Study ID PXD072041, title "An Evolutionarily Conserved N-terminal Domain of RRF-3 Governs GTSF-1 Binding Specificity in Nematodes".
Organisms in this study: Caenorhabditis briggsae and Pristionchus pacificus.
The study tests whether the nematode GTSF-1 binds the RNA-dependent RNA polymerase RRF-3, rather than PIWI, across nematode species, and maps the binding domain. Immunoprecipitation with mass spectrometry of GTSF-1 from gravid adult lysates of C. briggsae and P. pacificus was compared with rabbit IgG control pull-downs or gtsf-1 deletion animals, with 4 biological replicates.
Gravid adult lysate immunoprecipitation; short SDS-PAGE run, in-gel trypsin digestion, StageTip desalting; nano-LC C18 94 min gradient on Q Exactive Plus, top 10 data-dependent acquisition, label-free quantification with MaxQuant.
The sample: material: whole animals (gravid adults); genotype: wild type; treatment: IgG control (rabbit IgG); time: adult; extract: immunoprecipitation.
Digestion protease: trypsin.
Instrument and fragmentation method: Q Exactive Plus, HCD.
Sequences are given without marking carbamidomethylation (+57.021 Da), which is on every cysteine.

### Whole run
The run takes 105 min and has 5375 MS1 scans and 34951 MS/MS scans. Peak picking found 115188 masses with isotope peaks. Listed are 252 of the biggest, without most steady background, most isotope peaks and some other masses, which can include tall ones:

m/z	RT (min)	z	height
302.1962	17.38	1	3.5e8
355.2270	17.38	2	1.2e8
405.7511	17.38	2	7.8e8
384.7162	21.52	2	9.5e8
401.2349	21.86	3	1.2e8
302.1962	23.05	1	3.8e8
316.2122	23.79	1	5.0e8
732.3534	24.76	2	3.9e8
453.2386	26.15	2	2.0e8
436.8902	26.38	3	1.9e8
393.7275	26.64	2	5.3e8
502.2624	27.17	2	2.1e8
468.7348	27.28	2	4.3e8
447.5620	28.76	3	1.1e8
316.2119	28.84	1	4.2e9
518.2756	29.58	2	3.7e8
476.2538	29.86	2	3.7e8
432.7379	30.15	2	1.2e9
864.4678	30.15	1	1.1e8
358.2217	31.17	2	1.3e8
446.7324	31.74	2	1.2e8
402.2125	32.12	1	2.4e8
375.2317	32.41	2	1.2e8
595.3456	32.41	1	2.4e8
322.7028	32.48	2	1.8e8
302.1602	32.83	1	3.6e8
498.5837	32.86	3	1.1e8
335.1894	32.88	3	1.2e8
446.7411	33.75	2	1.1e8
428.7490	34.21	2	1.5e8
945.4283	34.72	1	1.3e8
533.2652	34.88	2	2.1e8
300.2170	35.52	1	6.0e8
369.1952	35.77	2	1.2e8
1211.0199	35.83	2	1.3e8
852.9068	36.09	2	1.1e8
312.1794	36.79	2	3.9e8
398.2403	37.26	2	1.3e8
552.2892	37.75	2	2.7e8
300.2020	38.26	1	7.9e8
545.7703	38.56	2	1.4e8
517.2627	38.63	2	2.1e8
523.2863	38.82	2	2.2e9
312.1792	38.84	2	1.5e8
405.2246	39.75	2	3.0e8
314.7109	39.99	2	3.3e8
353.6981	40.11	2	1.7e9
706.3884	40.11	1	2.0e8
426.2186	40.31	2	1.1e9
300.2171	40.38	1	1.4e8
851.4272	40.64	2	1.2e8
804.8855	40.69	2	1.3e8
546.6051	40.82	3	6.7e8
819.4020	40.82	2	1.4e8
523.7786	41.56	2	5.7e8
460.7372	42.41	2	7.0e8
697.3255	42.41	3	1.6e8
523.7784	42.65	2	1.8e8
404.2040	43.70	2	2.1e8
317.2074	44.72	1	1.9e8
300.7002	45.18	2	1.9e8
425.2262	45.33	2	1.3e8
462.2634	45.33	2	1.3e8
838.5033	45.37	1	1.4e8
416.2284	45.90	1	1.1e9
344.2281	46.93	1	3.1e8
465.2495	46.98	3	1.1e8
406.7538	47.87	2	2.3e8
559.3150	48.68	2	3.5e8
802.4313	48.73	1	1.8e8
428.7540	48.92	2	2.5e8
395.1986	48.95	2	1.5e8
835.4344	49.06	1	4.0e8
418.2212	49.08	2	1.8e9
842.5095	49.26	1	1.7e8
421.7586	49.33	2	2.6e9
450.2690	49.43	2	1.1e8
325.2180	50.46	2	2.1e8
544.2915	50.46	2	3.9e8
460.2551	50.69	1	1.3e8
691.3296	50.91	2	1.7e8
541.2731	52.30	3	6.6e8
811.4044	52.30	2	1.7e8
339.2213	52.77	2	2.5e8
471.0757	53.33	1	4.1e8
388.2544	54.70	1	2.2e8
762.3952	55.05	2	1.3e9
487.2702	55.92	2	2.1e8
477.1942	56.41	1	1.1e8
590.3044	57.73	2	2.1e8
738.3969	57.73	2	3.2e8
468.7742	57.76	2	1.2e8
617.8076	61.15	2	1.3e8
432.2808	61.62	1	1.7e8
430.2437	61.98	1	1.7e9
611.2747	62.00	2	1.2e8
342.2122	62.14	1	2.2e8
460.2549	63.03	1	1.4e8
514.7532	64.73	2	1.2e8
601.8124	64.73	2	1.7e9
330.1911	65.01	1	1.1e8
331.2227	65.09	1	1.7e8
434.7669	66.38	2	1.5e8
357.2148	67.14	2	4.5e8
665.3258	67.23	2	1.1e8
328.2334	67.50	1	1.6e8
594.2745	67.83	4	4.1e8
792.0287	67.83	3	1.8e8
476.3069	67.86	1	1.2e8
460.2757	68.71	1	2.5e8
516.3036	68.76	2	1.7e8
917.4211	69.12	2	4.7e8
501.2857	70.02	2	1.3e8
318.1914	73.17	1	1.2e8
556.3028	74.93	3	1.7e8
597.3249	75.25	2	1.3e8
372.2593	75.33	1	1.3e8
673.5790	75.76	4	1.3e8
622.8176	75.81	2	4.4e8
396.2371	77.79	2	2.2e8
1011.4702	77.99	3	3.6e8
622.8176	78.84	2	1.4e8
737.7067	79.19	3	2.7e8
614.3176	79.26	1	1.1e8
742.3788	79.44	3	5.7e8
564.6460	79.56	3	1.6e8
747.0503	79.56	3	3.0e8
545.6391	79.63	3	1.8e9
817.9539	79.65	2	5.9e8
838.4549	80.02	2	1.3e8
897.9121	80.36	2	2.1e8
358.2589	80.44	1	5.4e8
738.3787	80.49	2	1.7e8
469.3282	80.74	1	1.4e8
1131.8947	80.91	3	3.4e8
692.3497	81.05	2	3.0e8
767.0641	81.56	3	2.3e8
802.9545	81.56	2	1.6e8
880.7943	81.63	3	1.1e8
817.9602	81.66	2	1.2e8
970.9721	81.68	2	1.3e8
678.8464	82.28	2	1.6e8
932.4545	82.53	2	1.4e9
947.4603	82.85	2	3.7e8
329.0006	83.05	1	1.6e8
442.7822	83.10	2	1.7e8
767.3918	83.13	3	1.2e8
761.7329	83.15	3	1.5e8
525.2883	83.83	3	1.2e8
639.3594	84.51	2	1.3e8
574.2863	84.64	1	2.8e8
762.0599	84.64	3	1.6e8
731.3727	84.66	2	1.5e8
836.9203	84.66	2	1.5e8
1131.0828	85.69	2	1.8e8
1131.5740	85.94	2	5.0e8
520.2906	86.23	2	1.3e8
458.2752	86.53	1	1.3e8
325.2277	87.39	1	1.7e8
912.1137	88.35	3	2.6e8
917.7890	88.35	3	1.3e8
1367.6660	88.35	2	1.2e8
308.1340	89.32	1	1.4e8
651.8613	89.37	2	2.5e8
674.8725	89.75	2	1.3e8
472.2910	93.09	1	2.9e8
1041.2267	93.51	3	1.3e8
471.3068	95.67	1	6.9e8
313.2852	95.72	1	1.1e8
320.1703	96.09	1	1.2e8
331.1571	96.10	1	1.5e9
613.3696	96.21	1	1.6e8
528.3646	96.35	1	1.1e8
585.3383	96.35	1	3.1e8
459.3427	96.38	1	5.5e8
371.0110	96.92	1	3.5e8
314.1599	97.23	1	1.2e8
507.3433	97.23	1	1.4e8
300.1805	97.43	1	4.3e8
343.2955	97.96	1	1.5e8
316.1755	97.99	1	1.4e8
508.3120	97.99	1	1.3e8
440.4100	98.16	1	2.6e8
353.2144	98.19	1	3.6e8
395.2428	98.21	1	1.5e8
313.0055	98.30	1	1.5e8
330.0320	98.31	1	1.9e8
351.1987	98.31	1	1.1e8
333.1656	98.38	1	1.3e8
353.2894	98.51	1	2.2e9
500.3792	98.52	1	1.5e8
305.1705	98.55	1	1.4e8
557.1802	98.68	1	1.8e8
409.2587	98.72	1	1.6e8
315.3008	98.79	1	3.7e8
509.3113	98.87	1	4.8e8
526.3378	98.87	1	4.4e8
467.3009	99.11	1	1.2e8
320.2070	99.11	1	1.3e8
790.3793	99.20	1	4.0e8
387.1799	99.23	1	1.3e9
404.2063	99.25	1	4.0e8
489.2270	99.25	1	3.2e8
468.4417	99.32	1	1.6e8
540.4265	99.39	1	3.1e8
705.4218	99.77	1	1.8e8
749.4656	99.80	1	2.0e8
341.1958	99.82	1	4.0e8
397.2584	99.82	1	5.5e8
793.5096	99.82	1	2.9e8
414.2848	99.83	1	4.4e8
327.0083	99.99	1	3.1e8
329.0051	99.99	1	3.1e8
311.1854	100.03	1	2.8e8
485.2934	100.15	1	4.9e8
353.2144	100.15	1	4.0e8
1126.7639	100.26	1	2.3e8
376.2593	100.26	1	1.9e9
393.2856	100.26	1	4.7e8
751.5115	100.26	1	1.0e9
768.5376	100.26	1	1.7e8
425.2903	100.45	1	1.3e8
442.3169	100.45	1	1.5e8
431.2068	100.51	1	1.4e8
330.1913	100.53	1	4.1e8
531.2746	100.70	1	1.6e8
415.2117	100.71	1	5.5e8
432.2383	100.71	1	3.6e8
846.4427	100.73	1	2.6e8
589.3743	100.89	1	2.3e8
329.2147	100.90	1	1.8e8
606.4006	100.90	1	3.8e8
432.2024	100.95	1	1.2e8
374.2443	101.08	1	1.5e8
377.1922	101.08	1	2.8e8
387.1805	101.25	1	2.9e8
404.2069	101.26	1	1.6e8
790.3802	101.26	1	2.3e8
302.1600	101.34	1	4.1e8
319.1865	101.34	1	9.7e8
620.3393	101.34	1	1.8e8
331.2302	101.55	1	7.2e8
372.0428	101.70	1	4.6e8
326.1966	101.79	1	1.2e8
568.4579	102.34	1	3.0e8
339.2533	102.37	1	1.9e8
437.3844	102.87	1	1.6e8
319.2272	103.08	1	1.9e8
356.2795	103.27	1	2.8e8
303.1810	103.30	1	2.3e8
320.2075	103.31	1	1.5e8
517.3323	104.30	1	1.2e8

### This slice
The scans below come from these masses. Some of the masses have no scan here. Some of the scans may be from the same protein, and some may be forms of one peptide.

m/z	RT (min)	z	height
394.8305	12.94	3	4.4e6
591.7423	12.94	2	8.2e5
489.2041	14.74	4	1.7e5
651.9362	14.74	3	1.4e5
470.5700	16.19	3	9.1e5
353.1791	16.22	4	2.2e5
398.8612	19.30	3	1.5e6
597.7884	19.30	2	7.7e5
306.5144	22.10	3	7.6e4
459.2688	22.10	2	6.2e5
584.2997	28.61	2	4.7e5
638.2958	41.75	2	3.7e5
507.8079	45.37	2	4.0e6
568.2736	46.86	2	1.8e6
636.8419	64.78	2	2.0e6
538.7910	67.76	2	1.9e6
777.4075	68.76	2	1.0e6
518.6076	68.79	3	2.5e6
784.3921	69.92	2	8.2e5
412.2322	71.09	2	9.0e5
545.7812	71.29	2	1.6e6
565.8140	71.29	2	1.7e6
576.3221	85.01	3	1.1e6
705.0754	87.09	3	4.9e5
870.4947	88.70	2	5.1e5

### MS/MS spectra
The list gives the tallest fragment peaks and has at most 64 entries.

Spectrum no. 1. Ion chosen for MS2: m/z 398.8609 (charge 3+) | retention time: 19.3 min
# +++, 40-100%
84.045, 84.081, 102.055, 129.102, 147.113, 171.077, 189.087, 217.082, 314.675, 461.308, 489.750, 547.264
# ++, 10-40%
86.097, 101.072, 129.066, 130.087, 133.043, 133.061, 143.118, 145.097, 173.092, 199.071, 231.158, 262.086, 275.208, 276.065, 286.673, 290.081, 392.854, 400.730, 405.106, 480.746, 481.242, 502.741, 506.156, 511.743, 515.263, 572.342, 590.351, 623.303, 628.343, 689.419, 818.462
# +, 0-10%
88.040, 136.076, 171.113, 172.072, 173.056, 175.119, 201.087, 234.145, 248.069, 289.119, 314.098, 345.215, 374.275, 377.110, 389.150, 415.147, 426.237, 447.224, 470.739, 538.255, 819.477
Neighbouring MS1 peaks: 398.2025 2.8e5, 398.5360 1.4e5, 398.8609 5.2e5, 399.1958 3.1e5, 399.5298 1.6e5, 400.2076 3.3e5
Assignment: TDCEVESVKK (0.99)
What each peak is:
84.05  E-18 immonium
84.08  K-17 immonium
88.04  D immonium
102.06  E immonium
129.10  y1-18
130.09  y1-17
133.04  C(cam) immonium
147.11  y1
189.09  a2
199.07  b2-18
217.08  b2
231.16  y4(2+)
248.07  int(DC-28)
262.09  int(CE-28)
275.21  y2
276.07  int(DC)
286.67  y5-18(2+)
290.08  int(CE)
345.22  y6(2+)
374.28  y3
377.11  b3
389.15  int(CEV)
392.85  precursor-18(3+)
400.73  y7-18(2+)
405.11  int(DCE)
461.31  y4
480.75  y8-18(2+)
489.75  y8(2+)
506.16  b4
538.26  y9-18(2+)
547.26  y9(2+)
572.34  y5-18
590.35  y5
689.42  y6
818.46  y7

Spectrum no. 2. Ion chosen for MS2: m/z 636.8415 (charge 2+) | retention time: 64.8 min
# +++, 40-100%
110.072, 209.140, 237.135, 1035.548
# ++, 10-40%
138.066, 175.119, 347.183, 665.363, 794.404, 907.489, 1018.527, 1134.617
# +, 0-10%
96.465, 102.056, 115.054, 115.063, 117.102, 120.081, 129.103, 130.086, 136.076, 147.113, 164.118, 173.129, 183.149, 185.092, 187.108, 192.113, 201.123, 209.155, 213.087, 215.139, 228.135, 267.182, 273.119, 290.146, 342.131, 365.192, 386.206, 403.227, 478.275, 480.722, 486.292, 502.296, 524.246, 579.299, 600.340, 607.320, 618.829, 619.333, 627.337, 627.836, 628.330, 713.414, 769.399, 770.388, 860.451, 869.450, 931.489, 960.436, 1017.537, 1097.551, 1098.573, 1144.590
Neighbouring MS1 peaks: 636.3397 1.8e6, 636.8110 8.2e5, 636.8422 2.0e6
Assignment: HVQLEYVLDR via the M+1 peak (0.99)
What each peak is:
102.06  E immonium
110.07  H immonium
136.08  Y immonium
175.12  y1
209.14  a2
228.14  int(VQ)
237.14  b2
273.12  y2-17
290.15  y2
347.18  b3-18
365.19  b3
386.21  y3-17
403.23  y3
478.28  b4
502.30  y4
607.32  b5
627.34  precursor-18(2+)
627.84  precursor-18(2+) M+1
665.36  y5
770.39  b6
794.40  y6
869.45  b7
907.49  y7
1017.54  y8-18
1018.53  y8-17
1035.55  y8
1134.62  y9

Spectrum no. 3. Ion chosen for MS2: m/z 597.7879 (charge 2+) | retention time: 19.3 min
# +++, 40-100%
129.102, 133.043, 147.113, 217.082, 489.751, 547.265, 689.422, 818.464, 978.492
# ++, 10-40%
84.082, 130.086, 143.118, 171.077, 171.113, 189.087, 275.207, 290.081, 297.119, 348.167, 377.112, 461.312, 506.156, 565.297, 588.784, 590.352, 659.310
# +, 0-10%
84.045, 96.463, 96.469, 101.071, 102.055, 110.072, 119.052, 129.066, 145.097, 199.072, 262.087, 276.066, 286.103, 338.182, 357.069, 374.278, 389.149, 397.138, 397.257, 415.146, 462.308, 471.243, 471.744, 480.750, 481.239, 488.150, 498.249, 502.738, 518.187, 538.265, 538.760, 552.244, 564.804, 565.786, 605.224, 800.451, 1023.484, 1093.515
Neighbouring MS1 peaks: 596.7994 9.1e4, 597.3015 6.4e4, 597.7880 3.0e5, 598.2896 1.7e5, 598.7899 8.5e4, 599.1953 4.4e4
Same neutral mass as scan 1, at another charge and at about the same time. Recurring here: scan 1's y2, y3, y4, y5, y6, y7, y8(2+) and y9(2+).
Assignment: TDCEVESVKK (0.99)
What each peak is:
84.05  E-18 immonium
84.08  K-17 immonium
102.06  E immonium
129.10  y1-18
130.09  y1-17
133.04  C(cam) immonium
147.11  y1
189.09  a2
199.07  b2-18
217.08  b2
262.09  int(CE-28)
275.21  y2
276.07  int(DC)
290.08  int(CE)
374.28  y3
377.11  b3
389.15  int(CEV)
461.31  y4
480.75  y8-18(2+)
481.24  y8-17(2+)
488.15  b4-18
489.75  y8(2+)
506.16  b4
538.27  y9-18(2+)
547.27  y9(2+)
588.78  precursor-18(2+)
590.35  y5
605.22  b5
689.42  y6
800.45  y7-18
818.46  y7
978.49  y8
1093.52  y9

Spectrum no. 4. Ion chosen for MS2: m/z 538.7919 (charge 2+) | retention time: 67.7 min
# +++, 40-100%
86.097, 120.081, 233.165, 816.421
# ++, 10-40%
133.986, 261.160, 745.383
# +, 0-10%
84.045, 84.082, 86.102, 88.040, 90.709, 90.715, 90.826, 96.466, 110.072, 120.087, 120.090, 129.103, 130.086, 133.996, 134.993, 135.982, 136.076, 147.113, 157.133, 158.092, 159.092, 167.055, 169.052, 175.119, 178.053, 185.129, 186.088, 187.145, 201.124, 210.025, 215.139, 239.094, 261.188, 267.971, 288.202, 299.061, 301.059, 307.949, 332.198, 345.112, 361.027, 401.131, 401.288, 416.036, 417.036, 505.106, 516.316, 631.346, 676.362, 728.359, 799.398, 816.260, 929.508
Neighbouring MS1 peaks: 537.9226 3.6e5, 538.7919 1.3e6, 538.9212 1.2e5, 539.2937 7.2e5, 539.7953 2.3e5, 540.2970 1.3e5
Assignment: FIANDDLIR (0.99)
What each peak is:
86.10  L/I immonium
88.04  D immonium
120.08  F immonium
157.13  int(IA-28)
158.09  y1-17
175.12  y1
185.13  int(IA)
186.09  int(AN)
233.17  a2
261.16  b2
288.20  y2
332.20  b3
401.29  y3
516.32  y4
631.35  y5
728.36  y6-17
745.38  y6
799.40  y7-17
816.42  y7
929.51  y8

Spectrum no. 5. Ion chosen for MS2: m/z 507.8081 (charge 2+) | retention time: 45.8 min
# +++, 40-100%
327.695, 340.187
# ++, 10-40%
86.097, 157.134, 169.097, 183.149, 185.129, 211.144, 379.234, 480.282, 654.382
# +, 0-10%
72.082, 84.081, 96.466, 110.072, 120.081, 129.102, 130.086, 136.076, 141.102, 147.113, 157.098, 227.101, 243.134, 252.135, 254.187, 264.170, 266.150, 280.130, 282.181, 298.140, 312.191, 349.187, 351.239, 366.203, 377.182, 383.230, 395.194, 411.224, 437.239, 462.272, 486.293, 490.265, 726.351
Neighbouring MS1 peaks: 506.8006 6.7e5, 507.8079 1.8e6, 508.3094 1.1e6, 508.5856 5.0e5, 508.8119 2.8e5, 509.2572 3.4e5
Assignment: unidentified

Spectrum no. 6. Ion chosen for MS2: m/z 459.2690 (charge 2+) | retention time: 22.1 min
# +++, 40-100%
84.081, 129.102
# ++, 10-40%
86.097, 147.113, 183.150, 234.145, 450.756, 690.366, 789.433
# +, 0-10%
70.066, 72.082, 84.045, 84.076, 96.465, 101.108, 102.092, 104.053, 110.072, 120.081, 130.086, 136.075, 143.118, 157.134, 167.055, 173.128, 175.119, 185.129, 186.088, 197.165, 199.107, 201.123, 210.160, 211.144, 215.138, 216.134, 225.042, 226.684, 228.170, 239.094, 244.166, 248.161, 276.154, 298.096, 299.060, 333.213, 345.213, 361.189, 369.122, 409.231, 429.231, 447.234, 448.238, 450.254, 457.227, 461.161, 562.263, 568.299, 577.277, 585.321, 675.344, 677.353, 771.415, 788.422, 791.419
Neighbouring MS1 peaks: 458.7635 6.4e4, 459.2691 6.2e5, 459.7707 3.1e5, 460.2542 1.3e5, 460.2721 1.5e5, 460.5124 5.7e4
Assignment: KVLEDVSK (0.99)
What each peak is:
72.08  V immonium
84.05  E-18 immonium
84.08  K-17 immonium
86.10  L/I immonium
101.11  a1
129.10  y1-18
130.09  y1-17
147.11  y1
210.16  b2-18
211.14  b2-17
216.13  y2-18
228.17  b2
234.15  y2
333.21  y3
448.24  y4
450.76  precursor-17(2+)
457.23  int(VLED)
568.30  b5-17
577.28  y5
585.32  b5
690.37  y6
771.42  b7
789.43  y7

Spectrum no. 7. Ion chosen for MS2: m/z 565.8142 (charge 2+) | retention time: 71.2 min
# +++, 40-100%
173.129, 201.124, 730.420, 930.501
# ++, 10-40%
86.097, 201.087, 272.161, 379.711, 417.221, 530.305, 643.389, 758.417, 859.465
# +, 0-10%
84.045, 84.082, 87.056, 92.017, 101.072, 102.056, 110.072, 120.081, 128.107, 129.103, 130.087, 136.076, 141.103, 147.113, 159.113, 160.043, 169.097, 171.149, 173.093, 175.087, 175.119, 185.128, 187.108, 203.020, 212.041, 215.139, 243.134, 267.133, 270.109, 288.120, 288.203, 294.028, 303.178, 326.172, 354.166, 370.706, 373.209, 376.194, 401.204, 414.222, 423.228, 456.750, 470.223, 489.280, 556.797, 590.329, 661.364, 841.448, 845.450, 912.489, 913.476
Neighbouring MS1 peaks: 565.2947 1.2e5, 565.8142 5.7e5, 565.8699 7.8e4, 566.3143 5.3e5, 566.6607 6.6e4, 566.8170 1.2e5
Assignment: SLAESLLNQR (0.99)
What each peak is:
84.05  E-18 immonium
86.10  L/I immonium
87.06  N immonium
101.07  Q immonium
102.06  E immonium
173.09  int(AE-28)
173.13  a2
175.12  y1
185.13  int(LA)
201.09  int(AE)
201.12  b2
270.11  int(AES-18)
272.16  b3
288.12  int(AES)
303.18  y2
373.21  a4
401.20  b4
417.22  y3
456.75  y8-18(2+)
470.22  b5-18
530.31  y4
643.39  y5
730.42  y6
841.45  y7-18
859.47  y7
912.49  y8-18
913.48  y8-17
930.50  y8

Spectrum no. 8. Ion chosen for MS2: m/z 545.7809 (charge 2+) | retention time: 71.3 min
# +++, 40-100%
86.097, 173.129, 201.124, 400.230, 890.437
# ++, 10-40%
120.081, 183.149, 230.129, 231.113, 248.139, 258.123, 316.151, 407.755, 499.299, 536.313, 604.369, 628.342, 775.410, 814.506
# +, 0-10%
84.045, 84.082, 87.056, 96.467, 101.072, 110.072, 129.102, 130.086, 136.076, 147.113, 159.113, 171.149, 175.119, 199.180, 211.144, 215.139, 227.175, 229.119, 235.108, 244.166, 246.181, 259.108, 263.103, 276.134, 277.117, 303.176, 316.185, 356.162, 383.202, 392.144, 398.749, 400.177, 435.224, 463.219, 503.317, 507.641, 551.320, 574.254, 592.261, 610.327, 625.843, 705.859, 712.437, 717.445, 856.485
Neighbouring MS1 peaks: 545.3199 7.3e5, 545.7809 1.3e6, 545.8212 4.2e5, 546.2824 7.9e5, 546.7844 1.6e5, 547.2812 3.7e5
Assignment: SLDFEVPAGR (0.99)
What each peak is:
84.05  E-18 immonium
86.10  L/I immonium
120.08  F immonium
173.13  a2
175.12  y1
201.12  b2
229.12  int(LD)
235.11  int(DF-28)
259.11  int(FE-18)
263.10  int(DF)
277.12  int(FE)
303.18  y3
316.15  b3
383.20  y4-17
392.14  int(DFE)
400.23  y4
435.22  a4
463.22  b4
499.30  y5
574.25  b5-18
592.26  b5
610.33  y6-18
628.34  y6
775.41  y7
890.44  y8

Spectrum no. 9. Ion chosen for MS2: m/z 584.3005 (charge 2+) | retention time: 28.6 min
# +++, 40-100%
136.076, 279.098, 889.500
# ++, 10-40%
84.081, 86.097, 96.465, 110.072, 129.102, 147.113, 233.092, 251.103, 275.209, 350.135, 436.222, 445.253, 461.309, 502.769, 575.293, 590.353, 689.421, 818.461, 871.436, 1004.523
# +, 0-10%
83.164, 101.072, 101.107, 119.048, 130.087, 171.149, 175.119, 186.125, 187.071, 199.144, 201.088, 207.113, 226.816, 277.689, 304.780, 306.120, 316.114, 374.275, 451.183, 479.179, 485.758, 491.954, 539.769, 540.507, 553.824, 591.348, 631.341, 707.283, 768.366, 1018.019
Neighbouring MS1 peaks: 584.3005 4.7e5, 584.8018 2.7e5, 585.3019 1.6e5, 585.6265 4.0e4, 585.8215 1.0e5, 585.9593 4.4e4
Assignment: YDAEVESVKK (0.99)
What each peak is:
84.08  K-17 immonium
101.11  K immonium
129.10  y1-18
130.09  y1-17
136.08  Y immonium
147.11  y1
187.07  int(DA)
201.09  int(AE)
251.10  a2
275.21  y2
279.10  b2
316.11  int(DAE)
350.14  b3
374.28  y3
445.25  y8(2+)
451.18  a4
461.31  y4
479.18  b4
502.77  y9(2+)
575.29  precursor-18(2+)
590.35  y5
689.42  y6
707.28  b6
818.46  y7
889.50  y8
1004.52  y9

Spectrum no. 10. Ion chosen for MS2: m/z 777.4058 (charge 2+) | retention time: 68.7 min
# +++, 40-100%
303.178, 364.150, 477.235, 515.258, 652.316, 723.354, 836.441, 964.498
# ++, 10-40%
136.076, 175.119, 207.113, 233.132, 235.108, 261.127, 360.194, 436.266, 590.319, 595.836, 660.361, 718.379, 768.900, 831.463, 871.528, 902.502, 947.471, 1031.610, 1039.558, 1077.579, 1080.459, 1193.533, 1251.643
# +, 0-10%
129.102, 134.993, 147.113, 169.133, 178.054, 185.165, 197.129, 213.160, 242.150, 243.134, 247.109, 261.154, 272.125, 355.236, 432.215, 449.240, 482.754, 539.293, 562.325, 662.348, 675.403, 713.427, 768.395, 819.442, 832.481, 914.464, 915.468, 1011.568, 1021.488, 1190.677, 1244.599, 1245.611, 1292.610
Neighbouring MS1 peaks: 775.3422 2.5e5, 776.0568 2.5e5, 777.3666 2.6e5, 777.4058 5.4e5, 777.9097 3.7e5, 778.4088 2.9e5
Assignment: AYELIQIAHPDQR (0.99)
What each peak is:
136.08  Y immonium
175.12  y1
207.11  a2
235.11  b2
242.15  int(IQ)
243.13  int(EL)
303.18  y2
355.24  int(LIQ)
364.15  b3
449.24  a4
477.24  b4
482.75  y8(2+)
515.26  y4
539.29  y9(2+)
562.33  a5
590.32  b5
595.84  y10(2+)
652.32  y5
660.36  y11(2+)
718.38  b6
723.35  y6
768.90  precursor-17(2+)
831.46  b7
836.44  y7
902.50  b8
947.47  y8-17
964.50  y8
1011.57  a9
1039.56  b9
1077.58  y9
1251.64  b11

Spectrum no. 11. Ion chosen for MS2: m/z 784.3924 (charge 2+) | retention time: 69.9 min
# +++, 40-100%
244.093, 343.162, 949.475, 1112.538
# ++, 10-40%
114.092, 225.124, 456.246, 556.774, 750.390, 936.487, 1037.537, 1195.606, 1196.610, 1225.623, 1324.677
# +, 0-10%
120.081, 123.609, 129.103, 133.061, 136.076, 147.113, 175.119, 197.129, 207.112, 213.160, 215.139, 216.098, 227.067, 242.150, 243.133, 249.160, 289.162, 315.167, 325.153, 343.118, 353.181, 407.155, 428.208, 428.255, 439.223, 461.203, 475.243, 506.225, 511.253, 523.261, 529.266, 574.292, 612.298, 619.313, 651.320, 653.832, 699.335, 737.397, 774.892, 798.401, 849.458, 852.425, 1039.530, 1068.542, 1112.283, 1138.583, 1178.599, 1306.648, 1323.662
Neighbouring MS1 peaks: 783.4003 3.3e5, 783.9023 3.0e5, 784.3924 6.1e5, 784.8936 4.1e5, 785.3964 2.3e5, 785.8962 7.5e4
Assignment: DQVIYPDTVYQAR (0.99)
What each peak is:
136.08  Y immonium
175.12  y1
213.16  int(VI)
216.10  a2
227.07  b2-17
244.09  b2
315.17  a3
325.15  b3-18
343.16  b3
439.22  b4-17
456.25  b4
475.24  y8(2+)
556.77  y9(2+)
619.31  b5
699.34  b6-17
737.40  y6
852.43  y7
949.48  y8
1112.54  y9
1225.62  y10

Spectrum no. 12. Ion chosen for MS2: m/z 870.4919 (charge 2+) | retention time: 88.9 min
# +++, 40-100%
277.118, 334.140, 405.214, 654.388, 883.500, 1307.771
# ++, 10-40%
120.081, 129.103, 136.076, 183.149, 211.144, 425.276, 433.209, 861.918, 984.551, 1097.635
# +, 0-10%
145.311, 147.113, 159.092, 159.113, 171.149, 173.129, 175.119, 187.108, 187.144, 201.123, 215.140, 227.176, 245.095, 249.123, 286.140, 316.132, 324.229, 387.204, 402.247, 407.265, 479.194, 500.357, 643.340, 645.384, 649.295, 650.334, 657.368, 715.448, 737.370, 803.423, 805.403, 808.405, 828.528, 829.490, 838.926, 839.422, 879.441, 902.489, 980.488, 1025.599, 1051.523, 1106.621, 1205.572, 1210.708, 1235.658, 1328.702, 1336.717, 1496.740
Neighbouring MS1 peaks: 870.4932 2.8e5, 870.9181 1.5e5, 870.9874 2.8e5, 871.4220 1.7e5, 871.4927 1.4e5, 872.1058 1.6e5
Assignment: FEGVPLLTPNGDVLIR (0.99)
What each peak is:
120.08  F immonium
175.12  y1
183.15  int(PL-28)
187.14  int(LT-28)
211.14  int(PL)
215.14  int(LT)
227.18  int(LL)
249.12  a2
277.12  b2
286.14  int(EGV)
316.13  b3-18
324.23  int(PLL)
334.14  b3
405.21  a4
425.28  int(PLLT)
433.21  b4
500.36  y4
643.34  b6
645.38  y12-18(2+)
654.39  y12(2+)
883.50  y8
984.55  y9
1097.64  y10
1210.71  y11
1307.77  y12
Likely also present: M[Oxidation]PCTEDYLSLILNR (2+), giving b2 245.10, y3 402.25, y6 715.45, y7 828.53, y9 1106.62, y10 1235.66, y11 1336.72, y12 1496.74

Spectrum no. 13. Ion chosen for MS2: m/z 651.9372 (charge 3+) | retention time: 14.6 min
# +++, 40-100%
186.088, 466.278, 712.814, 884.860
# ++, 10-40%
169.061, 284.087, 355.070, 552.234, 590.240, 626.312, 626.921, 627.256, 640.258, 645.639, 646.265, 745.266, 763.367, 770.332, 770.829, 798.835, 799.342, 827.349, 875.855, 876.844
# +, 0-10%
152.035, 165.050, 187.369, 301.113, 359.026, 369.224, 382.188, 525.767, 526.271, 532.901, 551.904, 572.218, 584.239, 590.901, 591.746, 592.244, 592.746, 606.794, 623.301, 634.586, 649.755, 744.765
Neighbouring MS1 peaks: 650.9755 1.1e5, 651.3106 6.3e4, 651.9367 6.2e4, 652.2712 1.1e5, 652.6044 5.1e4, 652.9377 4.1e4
Assignment: GQDGGN[Deamidated]GGKGSCDHCPPPR (0.99)
What each peak is:
169.06  b2-17
186.09  b2
284.09  b3-17
301.11  b3
369.22  y3
382.19  y6(2+)
466.28  y4
551.90  y16(3+)
590.24  y17(3+)
591.75  y10(2+)
592.24  y10(2+) M+1
592.75  y10(2+) M+2
626.31  y5
646.27  precursor-17(3+)
712.81  y13(2+)
744.77  b15(2+)
745.27  b15(2+) M+1
763.37  y6
770.33  y14(2+)
770.83  y14(2+) M+1
798.84  y15(2+)
799.34  y15(2+) M+1
827.35  y16(2+)
875.86  y17-18(2+)
884.86  y17(2+)

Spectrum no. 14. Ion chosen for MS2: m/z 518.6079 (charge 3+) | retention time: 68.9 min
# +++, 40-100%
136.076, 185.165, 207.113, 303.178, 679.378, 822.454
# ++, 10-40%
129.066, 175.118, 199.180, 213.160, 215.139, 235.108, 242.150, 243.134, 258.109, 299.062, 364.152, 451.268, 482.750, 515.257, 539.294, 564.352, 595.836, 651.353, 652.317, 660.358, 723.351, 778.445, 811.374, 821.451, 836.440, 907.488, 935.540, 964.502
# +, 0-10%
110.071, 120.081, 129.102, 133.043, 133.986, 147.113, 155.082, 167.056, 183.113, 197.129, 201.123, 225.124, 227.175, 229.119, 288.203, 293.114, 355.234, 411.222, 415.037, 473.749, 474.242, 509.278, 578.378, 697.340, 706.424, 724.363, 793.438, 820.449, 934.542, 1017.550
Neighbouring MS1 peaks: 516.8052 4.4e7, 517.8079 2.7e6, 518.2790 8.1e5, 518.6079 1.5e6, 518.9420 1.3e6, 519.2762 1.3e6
Same neutral mass as scan 10, in a different charge state and at about the same time. Shared peaks include scan 10's y5, y6, y7, y8, y8(2+), y9(2+), y10(2+) and y11(2+).
Assignment: AYELIQIAHPDQR (0.99)
What each peak is:
110.07  H immonium
136.08  Y immonium
175.12  y1
199.18  int(LI-28)
207.11  a2
215.14  int(EL-28)
225.12  int(EL-18)
227.18  int(LI)
235.11  b2
242.15  int(IQ)
243.13  int(EL)
293.11  int(YE)
303.18  y2
355.23  int(LIQ)
364.15  b3
473.75  y8-18(2+)
474.24  y8-17(2+)
482.75  y8(2+)
515.26  y4
539.29  y9(2+)
595.84  y10(2+)
651.35  y11-18(2+)
652.32  y5
660.36  y11(2+)
723.35  y6
836.44  y7
964.50  y8

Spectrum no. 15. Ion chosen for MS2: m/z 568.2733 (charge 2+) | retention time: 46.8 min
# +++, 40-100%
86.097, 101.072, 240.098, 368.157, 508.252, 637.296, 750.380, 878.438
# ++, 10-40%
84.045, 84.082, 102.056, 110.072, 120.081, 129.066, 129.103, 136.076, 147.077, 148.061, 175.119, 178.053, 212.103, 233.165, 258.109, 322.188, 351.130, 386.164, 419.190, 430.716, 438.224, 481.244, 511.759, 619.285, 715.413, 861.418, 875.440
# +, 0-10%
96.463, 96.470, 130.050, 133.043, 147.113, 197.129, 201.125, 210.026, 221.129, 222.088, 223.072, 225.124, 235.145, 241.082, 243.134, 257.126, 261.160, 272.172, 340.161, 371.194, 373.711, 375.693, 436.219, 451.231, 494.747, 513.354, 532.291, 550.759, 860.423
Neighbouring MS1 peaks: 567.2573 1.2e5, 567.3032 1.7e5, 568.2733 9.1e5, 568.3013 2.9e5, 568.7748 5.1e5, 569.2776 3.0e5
Assignment: EQQLEGEFR (0.99)
What each peak is:
84.05  E-18 immonium
86.10  L/I immonium
101.07  Q immonium
102.06  a1
120.08  F immonium
175.12  y1
225.12  int(LE-18)
240.10  b2-18
241.08  b2-17
243.13  int(LE)
257.13  int(QQ)
258.11  b2
322.19  y2
368.16  b3-18
371.19  int(QLE)
375.69  y6(2+)
386.16  b3
430.72  y7-18(2+)
451.23  y3
481.24  b4-18
494.75  y8-18(2+)
508.25  y4
619.29  y5-18
637.30  y5
750.38  y6
860.42  y7-18
861.42  y7-17
878.44  y7

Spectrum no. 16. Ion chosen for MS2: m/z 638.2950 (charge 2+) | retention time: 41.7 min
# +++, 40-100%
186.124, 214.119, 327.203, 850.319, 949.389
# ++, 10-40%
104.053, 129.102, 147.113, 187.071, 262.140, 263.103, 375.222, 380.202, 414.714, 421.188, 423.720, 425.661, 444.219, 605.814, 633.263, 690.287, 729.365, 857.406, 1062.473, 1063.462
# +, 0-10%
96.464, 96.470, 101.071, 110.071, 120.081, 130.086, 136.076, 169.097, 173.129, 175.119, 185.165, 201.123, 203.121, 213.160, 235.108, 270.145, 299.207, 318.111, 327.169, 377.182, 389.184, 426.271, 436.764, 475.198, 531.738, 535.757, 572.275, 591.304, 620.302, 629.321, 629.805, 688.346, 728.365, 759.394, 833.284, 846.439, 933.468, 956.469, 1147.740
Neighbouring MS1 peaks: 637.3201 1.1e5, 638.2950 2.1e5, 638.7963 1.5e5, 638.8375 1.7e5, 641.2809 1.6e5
Assignment: NVIVCGPN[Deamidated]GCGK (0.98)
What each peak is:
129.10  y1-18
130.09  y1-17
147.11  y1
185.17  int(VI-28)
186.12  a2
213.16  int(VI)
214.12  b2
299.21  a3
327.20  b3
421.19  y4
425.66  y8(2+)
426.27  b4
475.20  y9(2+)
531.74  y10(2+)
633.26  y6
690.29  y7
833.28  y8-17
850.32  y8
949.39  y9
1062.47  y10

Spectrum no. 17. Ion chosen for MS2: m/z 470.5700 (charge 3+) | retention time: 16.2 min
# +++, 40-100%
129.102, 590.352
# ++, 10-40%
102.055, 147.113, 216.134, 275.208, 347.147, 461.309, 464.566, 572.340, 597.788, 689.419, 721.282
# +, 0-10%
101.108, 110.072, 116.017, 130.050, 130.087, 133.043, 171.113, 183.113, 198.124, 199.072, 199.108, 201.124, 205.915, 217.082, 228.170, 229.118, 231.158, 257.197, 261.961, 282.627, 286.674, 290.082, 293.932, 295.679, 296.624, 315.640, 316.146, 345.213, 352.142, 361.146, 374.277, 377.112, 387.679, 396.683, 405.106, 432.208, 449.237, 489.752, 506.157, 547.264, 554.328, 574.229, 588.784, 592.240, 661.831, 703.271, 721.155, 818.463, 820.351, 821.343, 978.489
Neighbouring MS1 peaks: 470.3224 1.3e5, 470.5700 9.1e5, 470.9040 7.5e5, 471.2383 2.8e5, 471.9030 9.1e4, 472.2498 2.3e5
Relative to scan 3, the neutral mass is about 215.13 Da heavier. Recurring here: scan 3's y3, y4, y5, y6, y7, y8, y8(2+) and y9(2+). Shifted by that mass: scan 3's b2 to 432.21 (b4 here), b3 to 592.24 (b5 here), b4 to 721.28 (b6 here), b5 to 820.35 (b7 here).
Assignment: SKTDCEVESVKK (0.99)
What each peak is:
101.11  K immonium
102.06  E immonium
129.10  y1-18
130.09  y1-17
133.04  C(cam) immonium
147.11  y1
198.12  b2-18
199.07  int(TD-18)
199.11  b2-17
201.12  int(EV-28)
216.13  b2
217.08  int(TD)
228.17  int(VK)
229.12  int(EV)
231.16  y4(2+)
257.20  y2-18
275.21  y2
286.67  y5-18(2+)
290.08  int(CE)
295.68  y5(2+)
296.62  b5(2+)
345.21  y6(2+)
352.14  b6-18(2+)
361.15  b6(2+)
374.28  y3
377.11  int(TDC)
405.11  int(DCE)
432.21  b4
461.31  y4
464.57  precursor-18(3+)
489.75  y8(2+)
506.16  int(TDCE)
547.26  y9(2+)
572.34  y5-18
574.23  b5-18
588.78  y10-18(2+)
590.35  y5
592.24  b5
597.79  y10(2+)
661.83  y11(2+)
689.42  y6
703.27  b6-18
721.28  b6
818.46  y7
820.35  b7
978.49  y8

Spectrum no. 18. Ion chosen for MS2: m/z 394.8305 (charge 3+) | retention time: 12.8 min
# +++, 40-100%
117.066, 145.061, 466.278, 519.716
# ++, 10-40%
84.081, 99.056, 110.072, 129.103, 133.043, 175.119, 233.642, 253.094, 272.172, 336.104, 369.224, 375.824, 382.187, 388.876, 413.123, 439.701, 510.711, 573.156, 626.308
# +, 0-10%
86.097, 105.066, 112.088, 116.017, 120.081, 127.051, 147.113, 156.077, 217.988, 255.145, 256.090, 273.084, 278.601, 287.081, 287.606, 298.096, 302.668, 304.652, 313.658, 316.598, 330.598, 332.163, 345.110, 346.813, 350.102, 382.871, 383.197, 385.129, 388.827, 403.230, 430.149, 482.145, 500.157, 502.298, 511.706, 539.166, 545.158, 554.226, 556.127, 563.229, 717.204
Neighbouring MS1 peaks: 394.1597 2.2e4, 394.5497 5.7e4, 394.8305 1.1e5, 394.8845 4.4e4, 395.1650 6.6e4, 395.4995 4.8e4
Compared with scan 13, the neutral mass is about 771.32 Da lighter. Shared peaks include scan 13's y3, y4, y5 and y6(2+).
Assignment: GSCDHCPPPR (0.99)
What each peak is:
110.07  H immonium
112.09  R-17 immonium
117.07  a2
127.05  b2-18
133.04  C(cam) immonium
145.06  b2
175.12  y1
233.64  y4(2+)
253.09  int(DH)
255.15  y2-17
272.17  y2
287.08  b3-18
298.10  int(HC)
313.66  y5(2+)
346.81  y8(3+)
350.10  b6-18(2+)
369.22  y3
375.82  y9(3+)
382.19  y6(2+)
388.83  precursor-18(3+)
413.12  int(CDH)
439.70  y7(2+)
466.28  y4
500.16  int(SCDH)
510.71  y8-18(2+)
519.72  y8(2+)
539.17  b5-18
554.23  y9-18(2+)
563.23  y9(2+)
573.16  int(CDHC)
626.31  y5
717.20  b6

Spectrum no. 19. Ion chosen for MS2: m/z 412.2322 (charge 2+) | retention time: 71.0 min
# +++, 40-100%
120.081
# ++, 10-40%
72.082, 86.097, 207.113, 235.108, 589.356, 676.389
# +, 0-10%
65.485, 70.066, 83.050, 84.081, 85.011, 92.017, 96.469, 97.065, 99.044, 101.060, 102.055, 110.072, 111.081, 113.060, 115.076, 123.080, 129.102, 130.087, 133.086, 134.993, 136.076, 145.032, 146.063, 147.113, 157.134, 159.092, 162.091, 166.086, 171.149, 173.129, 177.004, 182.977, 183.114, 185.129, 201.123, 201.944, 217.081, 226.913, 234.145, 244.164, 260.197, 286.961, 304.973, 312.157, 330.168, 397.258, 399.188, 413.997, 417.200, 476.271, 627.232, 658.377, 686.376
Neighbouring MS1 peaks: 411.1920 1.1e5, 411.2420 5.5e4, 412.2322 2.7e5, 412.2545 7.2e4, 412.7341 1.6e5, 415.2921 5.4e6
Assignment: FSLSELK (0.75); none of these (0.25)
What each peak is:
84.08  K-17 immonium
86.10  L/I immonium
102.06  E immonium
120.08  F immonium
129.10  y1-18
130.09  y1-17
147.11  y1
173.13  int(SL-28)
183.11  int(SL-18)
201.12  int(SL)
207.11  a2
217.08  int(SE)
235.11  b2
260.20  y2
312.16  int(LSE-18)
330.17  int(LSE)
417.20  int(SLSE)
476.27  y4
589.36  y5
658.38  y6-18
676.39  y6

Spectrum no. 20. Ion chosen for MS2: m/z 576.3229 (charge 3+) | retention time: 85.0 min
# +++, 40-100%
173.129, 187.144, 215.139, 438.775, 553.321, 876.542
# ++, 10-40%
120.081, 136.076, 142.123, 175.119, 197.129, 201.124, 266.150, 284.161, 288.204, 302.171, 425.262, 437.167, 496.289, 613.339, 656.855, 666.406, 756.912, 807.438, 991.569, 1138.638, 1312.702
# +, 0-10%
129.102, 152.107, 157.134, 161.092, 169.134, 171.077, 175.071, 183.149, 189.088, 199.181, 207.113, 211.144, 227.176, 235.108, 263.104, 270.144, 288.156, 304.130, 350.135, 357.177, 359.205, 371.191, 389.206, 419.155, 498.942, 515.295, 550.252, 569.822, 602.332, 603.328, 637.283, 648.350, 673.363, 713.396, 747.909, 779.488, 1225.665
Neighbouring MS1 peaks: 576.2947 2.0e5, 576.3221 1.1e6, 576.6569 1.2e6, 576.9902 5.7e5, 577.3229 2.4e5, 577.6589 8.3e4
Assignment: ITSLSSFDPLIQHLR (0.99)
What each peak is:
120.08  F immonium
161.09  int(TS-28)
171.08  int(TS-18)
173.13  int(SL-28)
175.07  int(SS)
175.12  y1
183.15  int(PL-28)
187.14  a2
189.09  int(TS)
197.13  b2-18
199.18  int(LI-28)
201.12  int(SL)
207.11  int(SF-28)
211.14  int(PL)
215.14  b2
227.18  int(LI)
235.11  int(SF)
263.10  int(FD)
270.14  int(SLS-18)
284.16  b3-18
288.16  int(SLS)
288.20  y2
302.17  b3
350.14  int(SFD)
389.21  int(TSLS)
425.26  y3
437.17  int(SSFD)
438.78  y7(2+)
496.29  y8(2+)
553.32  y4
569.82  y9(2+)
613.34  y10(2+)
656.86  y11(2+)
666.41  y5
713.40  y12(2+)
747.91  y13-18(2+)
756.91  y13(2+)
779.49  y6
807.44  y14(2+)
876.54  y7
991.57  y8
1138.64  y9
1225.67  y10
1312.70  y11

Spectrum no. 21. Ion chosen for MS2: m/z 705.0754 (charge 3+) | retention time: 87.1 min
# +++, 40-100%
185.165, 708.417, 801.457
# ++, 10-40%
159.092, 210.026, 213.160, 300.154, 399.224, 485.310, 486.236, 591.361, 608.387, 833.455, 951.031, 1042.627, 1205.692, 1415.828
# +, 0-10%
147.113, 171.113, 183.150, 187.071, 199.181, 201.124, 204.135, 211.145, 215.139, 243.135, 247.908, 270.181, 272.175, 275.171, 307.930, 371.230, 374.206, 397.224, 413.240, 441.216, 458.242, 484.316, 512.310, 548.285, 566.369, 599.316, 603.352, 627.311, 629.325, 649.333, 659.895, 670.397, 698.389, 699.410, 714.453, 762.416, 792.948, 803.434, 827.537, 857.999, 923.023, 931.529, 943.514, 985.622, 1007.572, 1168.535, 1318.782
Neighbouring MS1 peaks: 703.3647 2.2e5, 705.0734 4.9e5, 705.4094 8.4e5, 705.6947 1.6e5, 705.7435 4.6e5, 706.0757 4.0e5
Assignment: VLGELWPLYGGTLTKPIAGK (0.99)
What each peak is:
147.11  y1
159.09  W immonium
171.11  int(LG)
183.15  int(PL-28)
185.17  a2
187.07  int(GE)
204.14  y2
211.15  int(PL)
213.16  b2
215.14  int(TL)
243.14  int(EL)
270.18  b3
275.17  y3
300.15  int(LGE)
371.23  y4-17
374.21  int(PLY)
397.22  int(LWP)
399.22  b4
413.24  int(LGEL)
484.32  a5
485.31  y5
486.24  int(GELW)
512.31  b5
603.35  y12(2+)
659.90  y13(2+)
670.40  a6
698.39  b6
708.42  y14(2+)
714.45  y7
792.95  y15-17(2+)
801.46  y15(2+)
827.54  y8
858.00  y16(2+)
951.03  y18(2+)
1007.57  y19(2+)
1042.63  y11
1205.69  y12
1318.78  y13
1415.83  y14

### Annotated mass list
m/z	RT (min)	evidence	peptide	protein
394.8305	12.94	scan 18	GSCDHCPPPR	Collagen (A0A2A6CTT2)
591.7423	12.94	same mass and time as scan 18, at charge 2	GSCDHCPPPR	Collagen (A0A2A6CTT2)
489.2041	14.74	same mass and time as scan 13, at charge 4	GQDGGN[Deamidated]GGKGSCDHCPPPR	Collagen (A0A2A6CTT2)
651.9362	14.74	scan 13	GQDGGN[Deamidated]GGKGSCDHCPPPR	Collagen (A0A2A6CTT2)
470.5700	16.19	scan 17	SKTDCEVESVKK	Collagen (A0A2A6CTT2)
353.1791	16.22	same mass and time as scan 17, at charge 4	SKTDCEVESVKK	Collagen (A0A2A6CTT2)
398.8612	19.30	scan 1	TDCEVESVKK	Collagen (A0A2A6CTT2)
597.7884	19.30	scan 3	TDCEVESVKK	Collagen (A0A2A6CTT2)
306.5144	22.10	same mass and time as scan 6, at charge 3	KVLEDVSK	Acetyl-CoA deacylase (A0A2A6B447)
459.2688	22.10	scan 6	KVLEDVSK	Acetyl-CoA deacylase (A0A2A6B447)
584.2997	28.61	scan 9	YDAEVESVKK	Collagen (A0A2A6CTT2)
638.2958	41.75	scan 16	NVIVCGPN[Deamidated]GCGK	Acetyl-CoA deacylase (A0A2A6B447)
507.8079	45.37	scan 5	unknown	-
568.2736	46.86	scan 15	EQQLEGEFR	Acetyl-CoA deacylase (A0A2A6B447)
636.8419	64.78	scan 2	HVQLEYVLDR via the M+1 peak	Acetyl-CoA deacylase (A0A2A6B447)
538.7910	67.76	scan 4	FIANDDLIR	Acetyl-CoA deacylase (A0A2A6B447)
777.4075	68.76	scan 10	AYELIQIAHPDQR	Acetyl-CoA deacylase (A0A2A6B447)
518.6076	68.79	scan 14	AYELIQIAHPDQR	Acetyl-CoA deacylase (A0A2A6B447)
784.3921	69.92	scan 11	DQVIYPDTVYQAR	Acetyl-CoA deacylase (A0A2A6B447)
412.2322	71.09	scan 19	FSLSELK (uncertain)	Acetyl-CoA deacylase (A0A2A6B447), if the peptide is right
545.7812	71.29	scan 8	SLDFEVPAGR	Acetyl-CoA deacylase (A0A2A6B447)
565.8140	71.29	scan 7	SLAESLLNQR	Acetyl-CoA deacylase (A0A2A6B447)
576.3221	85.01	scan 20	ITSLSSFDPLIQHLR	Acetyl-CoA deacylase (A0A2A6B447)
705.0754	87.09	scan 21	VLGELWPLYGGTLTKPIAGK	Acetyl-CoA deacylase (A0A2A6B447)
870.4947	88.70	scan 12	FEGVPLLTPNGDVLIR	Acetyl-CoA deacylase (A0A2A6B447)

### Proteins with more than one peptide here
- Scans 1, 3, 9, 13, 17 and 18: 5 peptides of Collagen (WBGene00277483, A0A2A6CTT2, Pristionchus pacificus). These scans cover residues 59-70, 151-160 and 407-425 of its 430 residues.
- Scans 2, 4, 6, 7, 8, 10, 11, 12, 14, 15, 16, 20 and 21: 12 peptides of Acetyl-CoA deacylase (WBGene00114723, A0A2A6B447, Pristionchus pacificus). These scans cover residues 440-452, 738-746, 770-784, 875-882, 898-907, 910-956, 962-981, 998-1010 and 1025-1034 of its 1136 residues. Scan 19 may belong here too.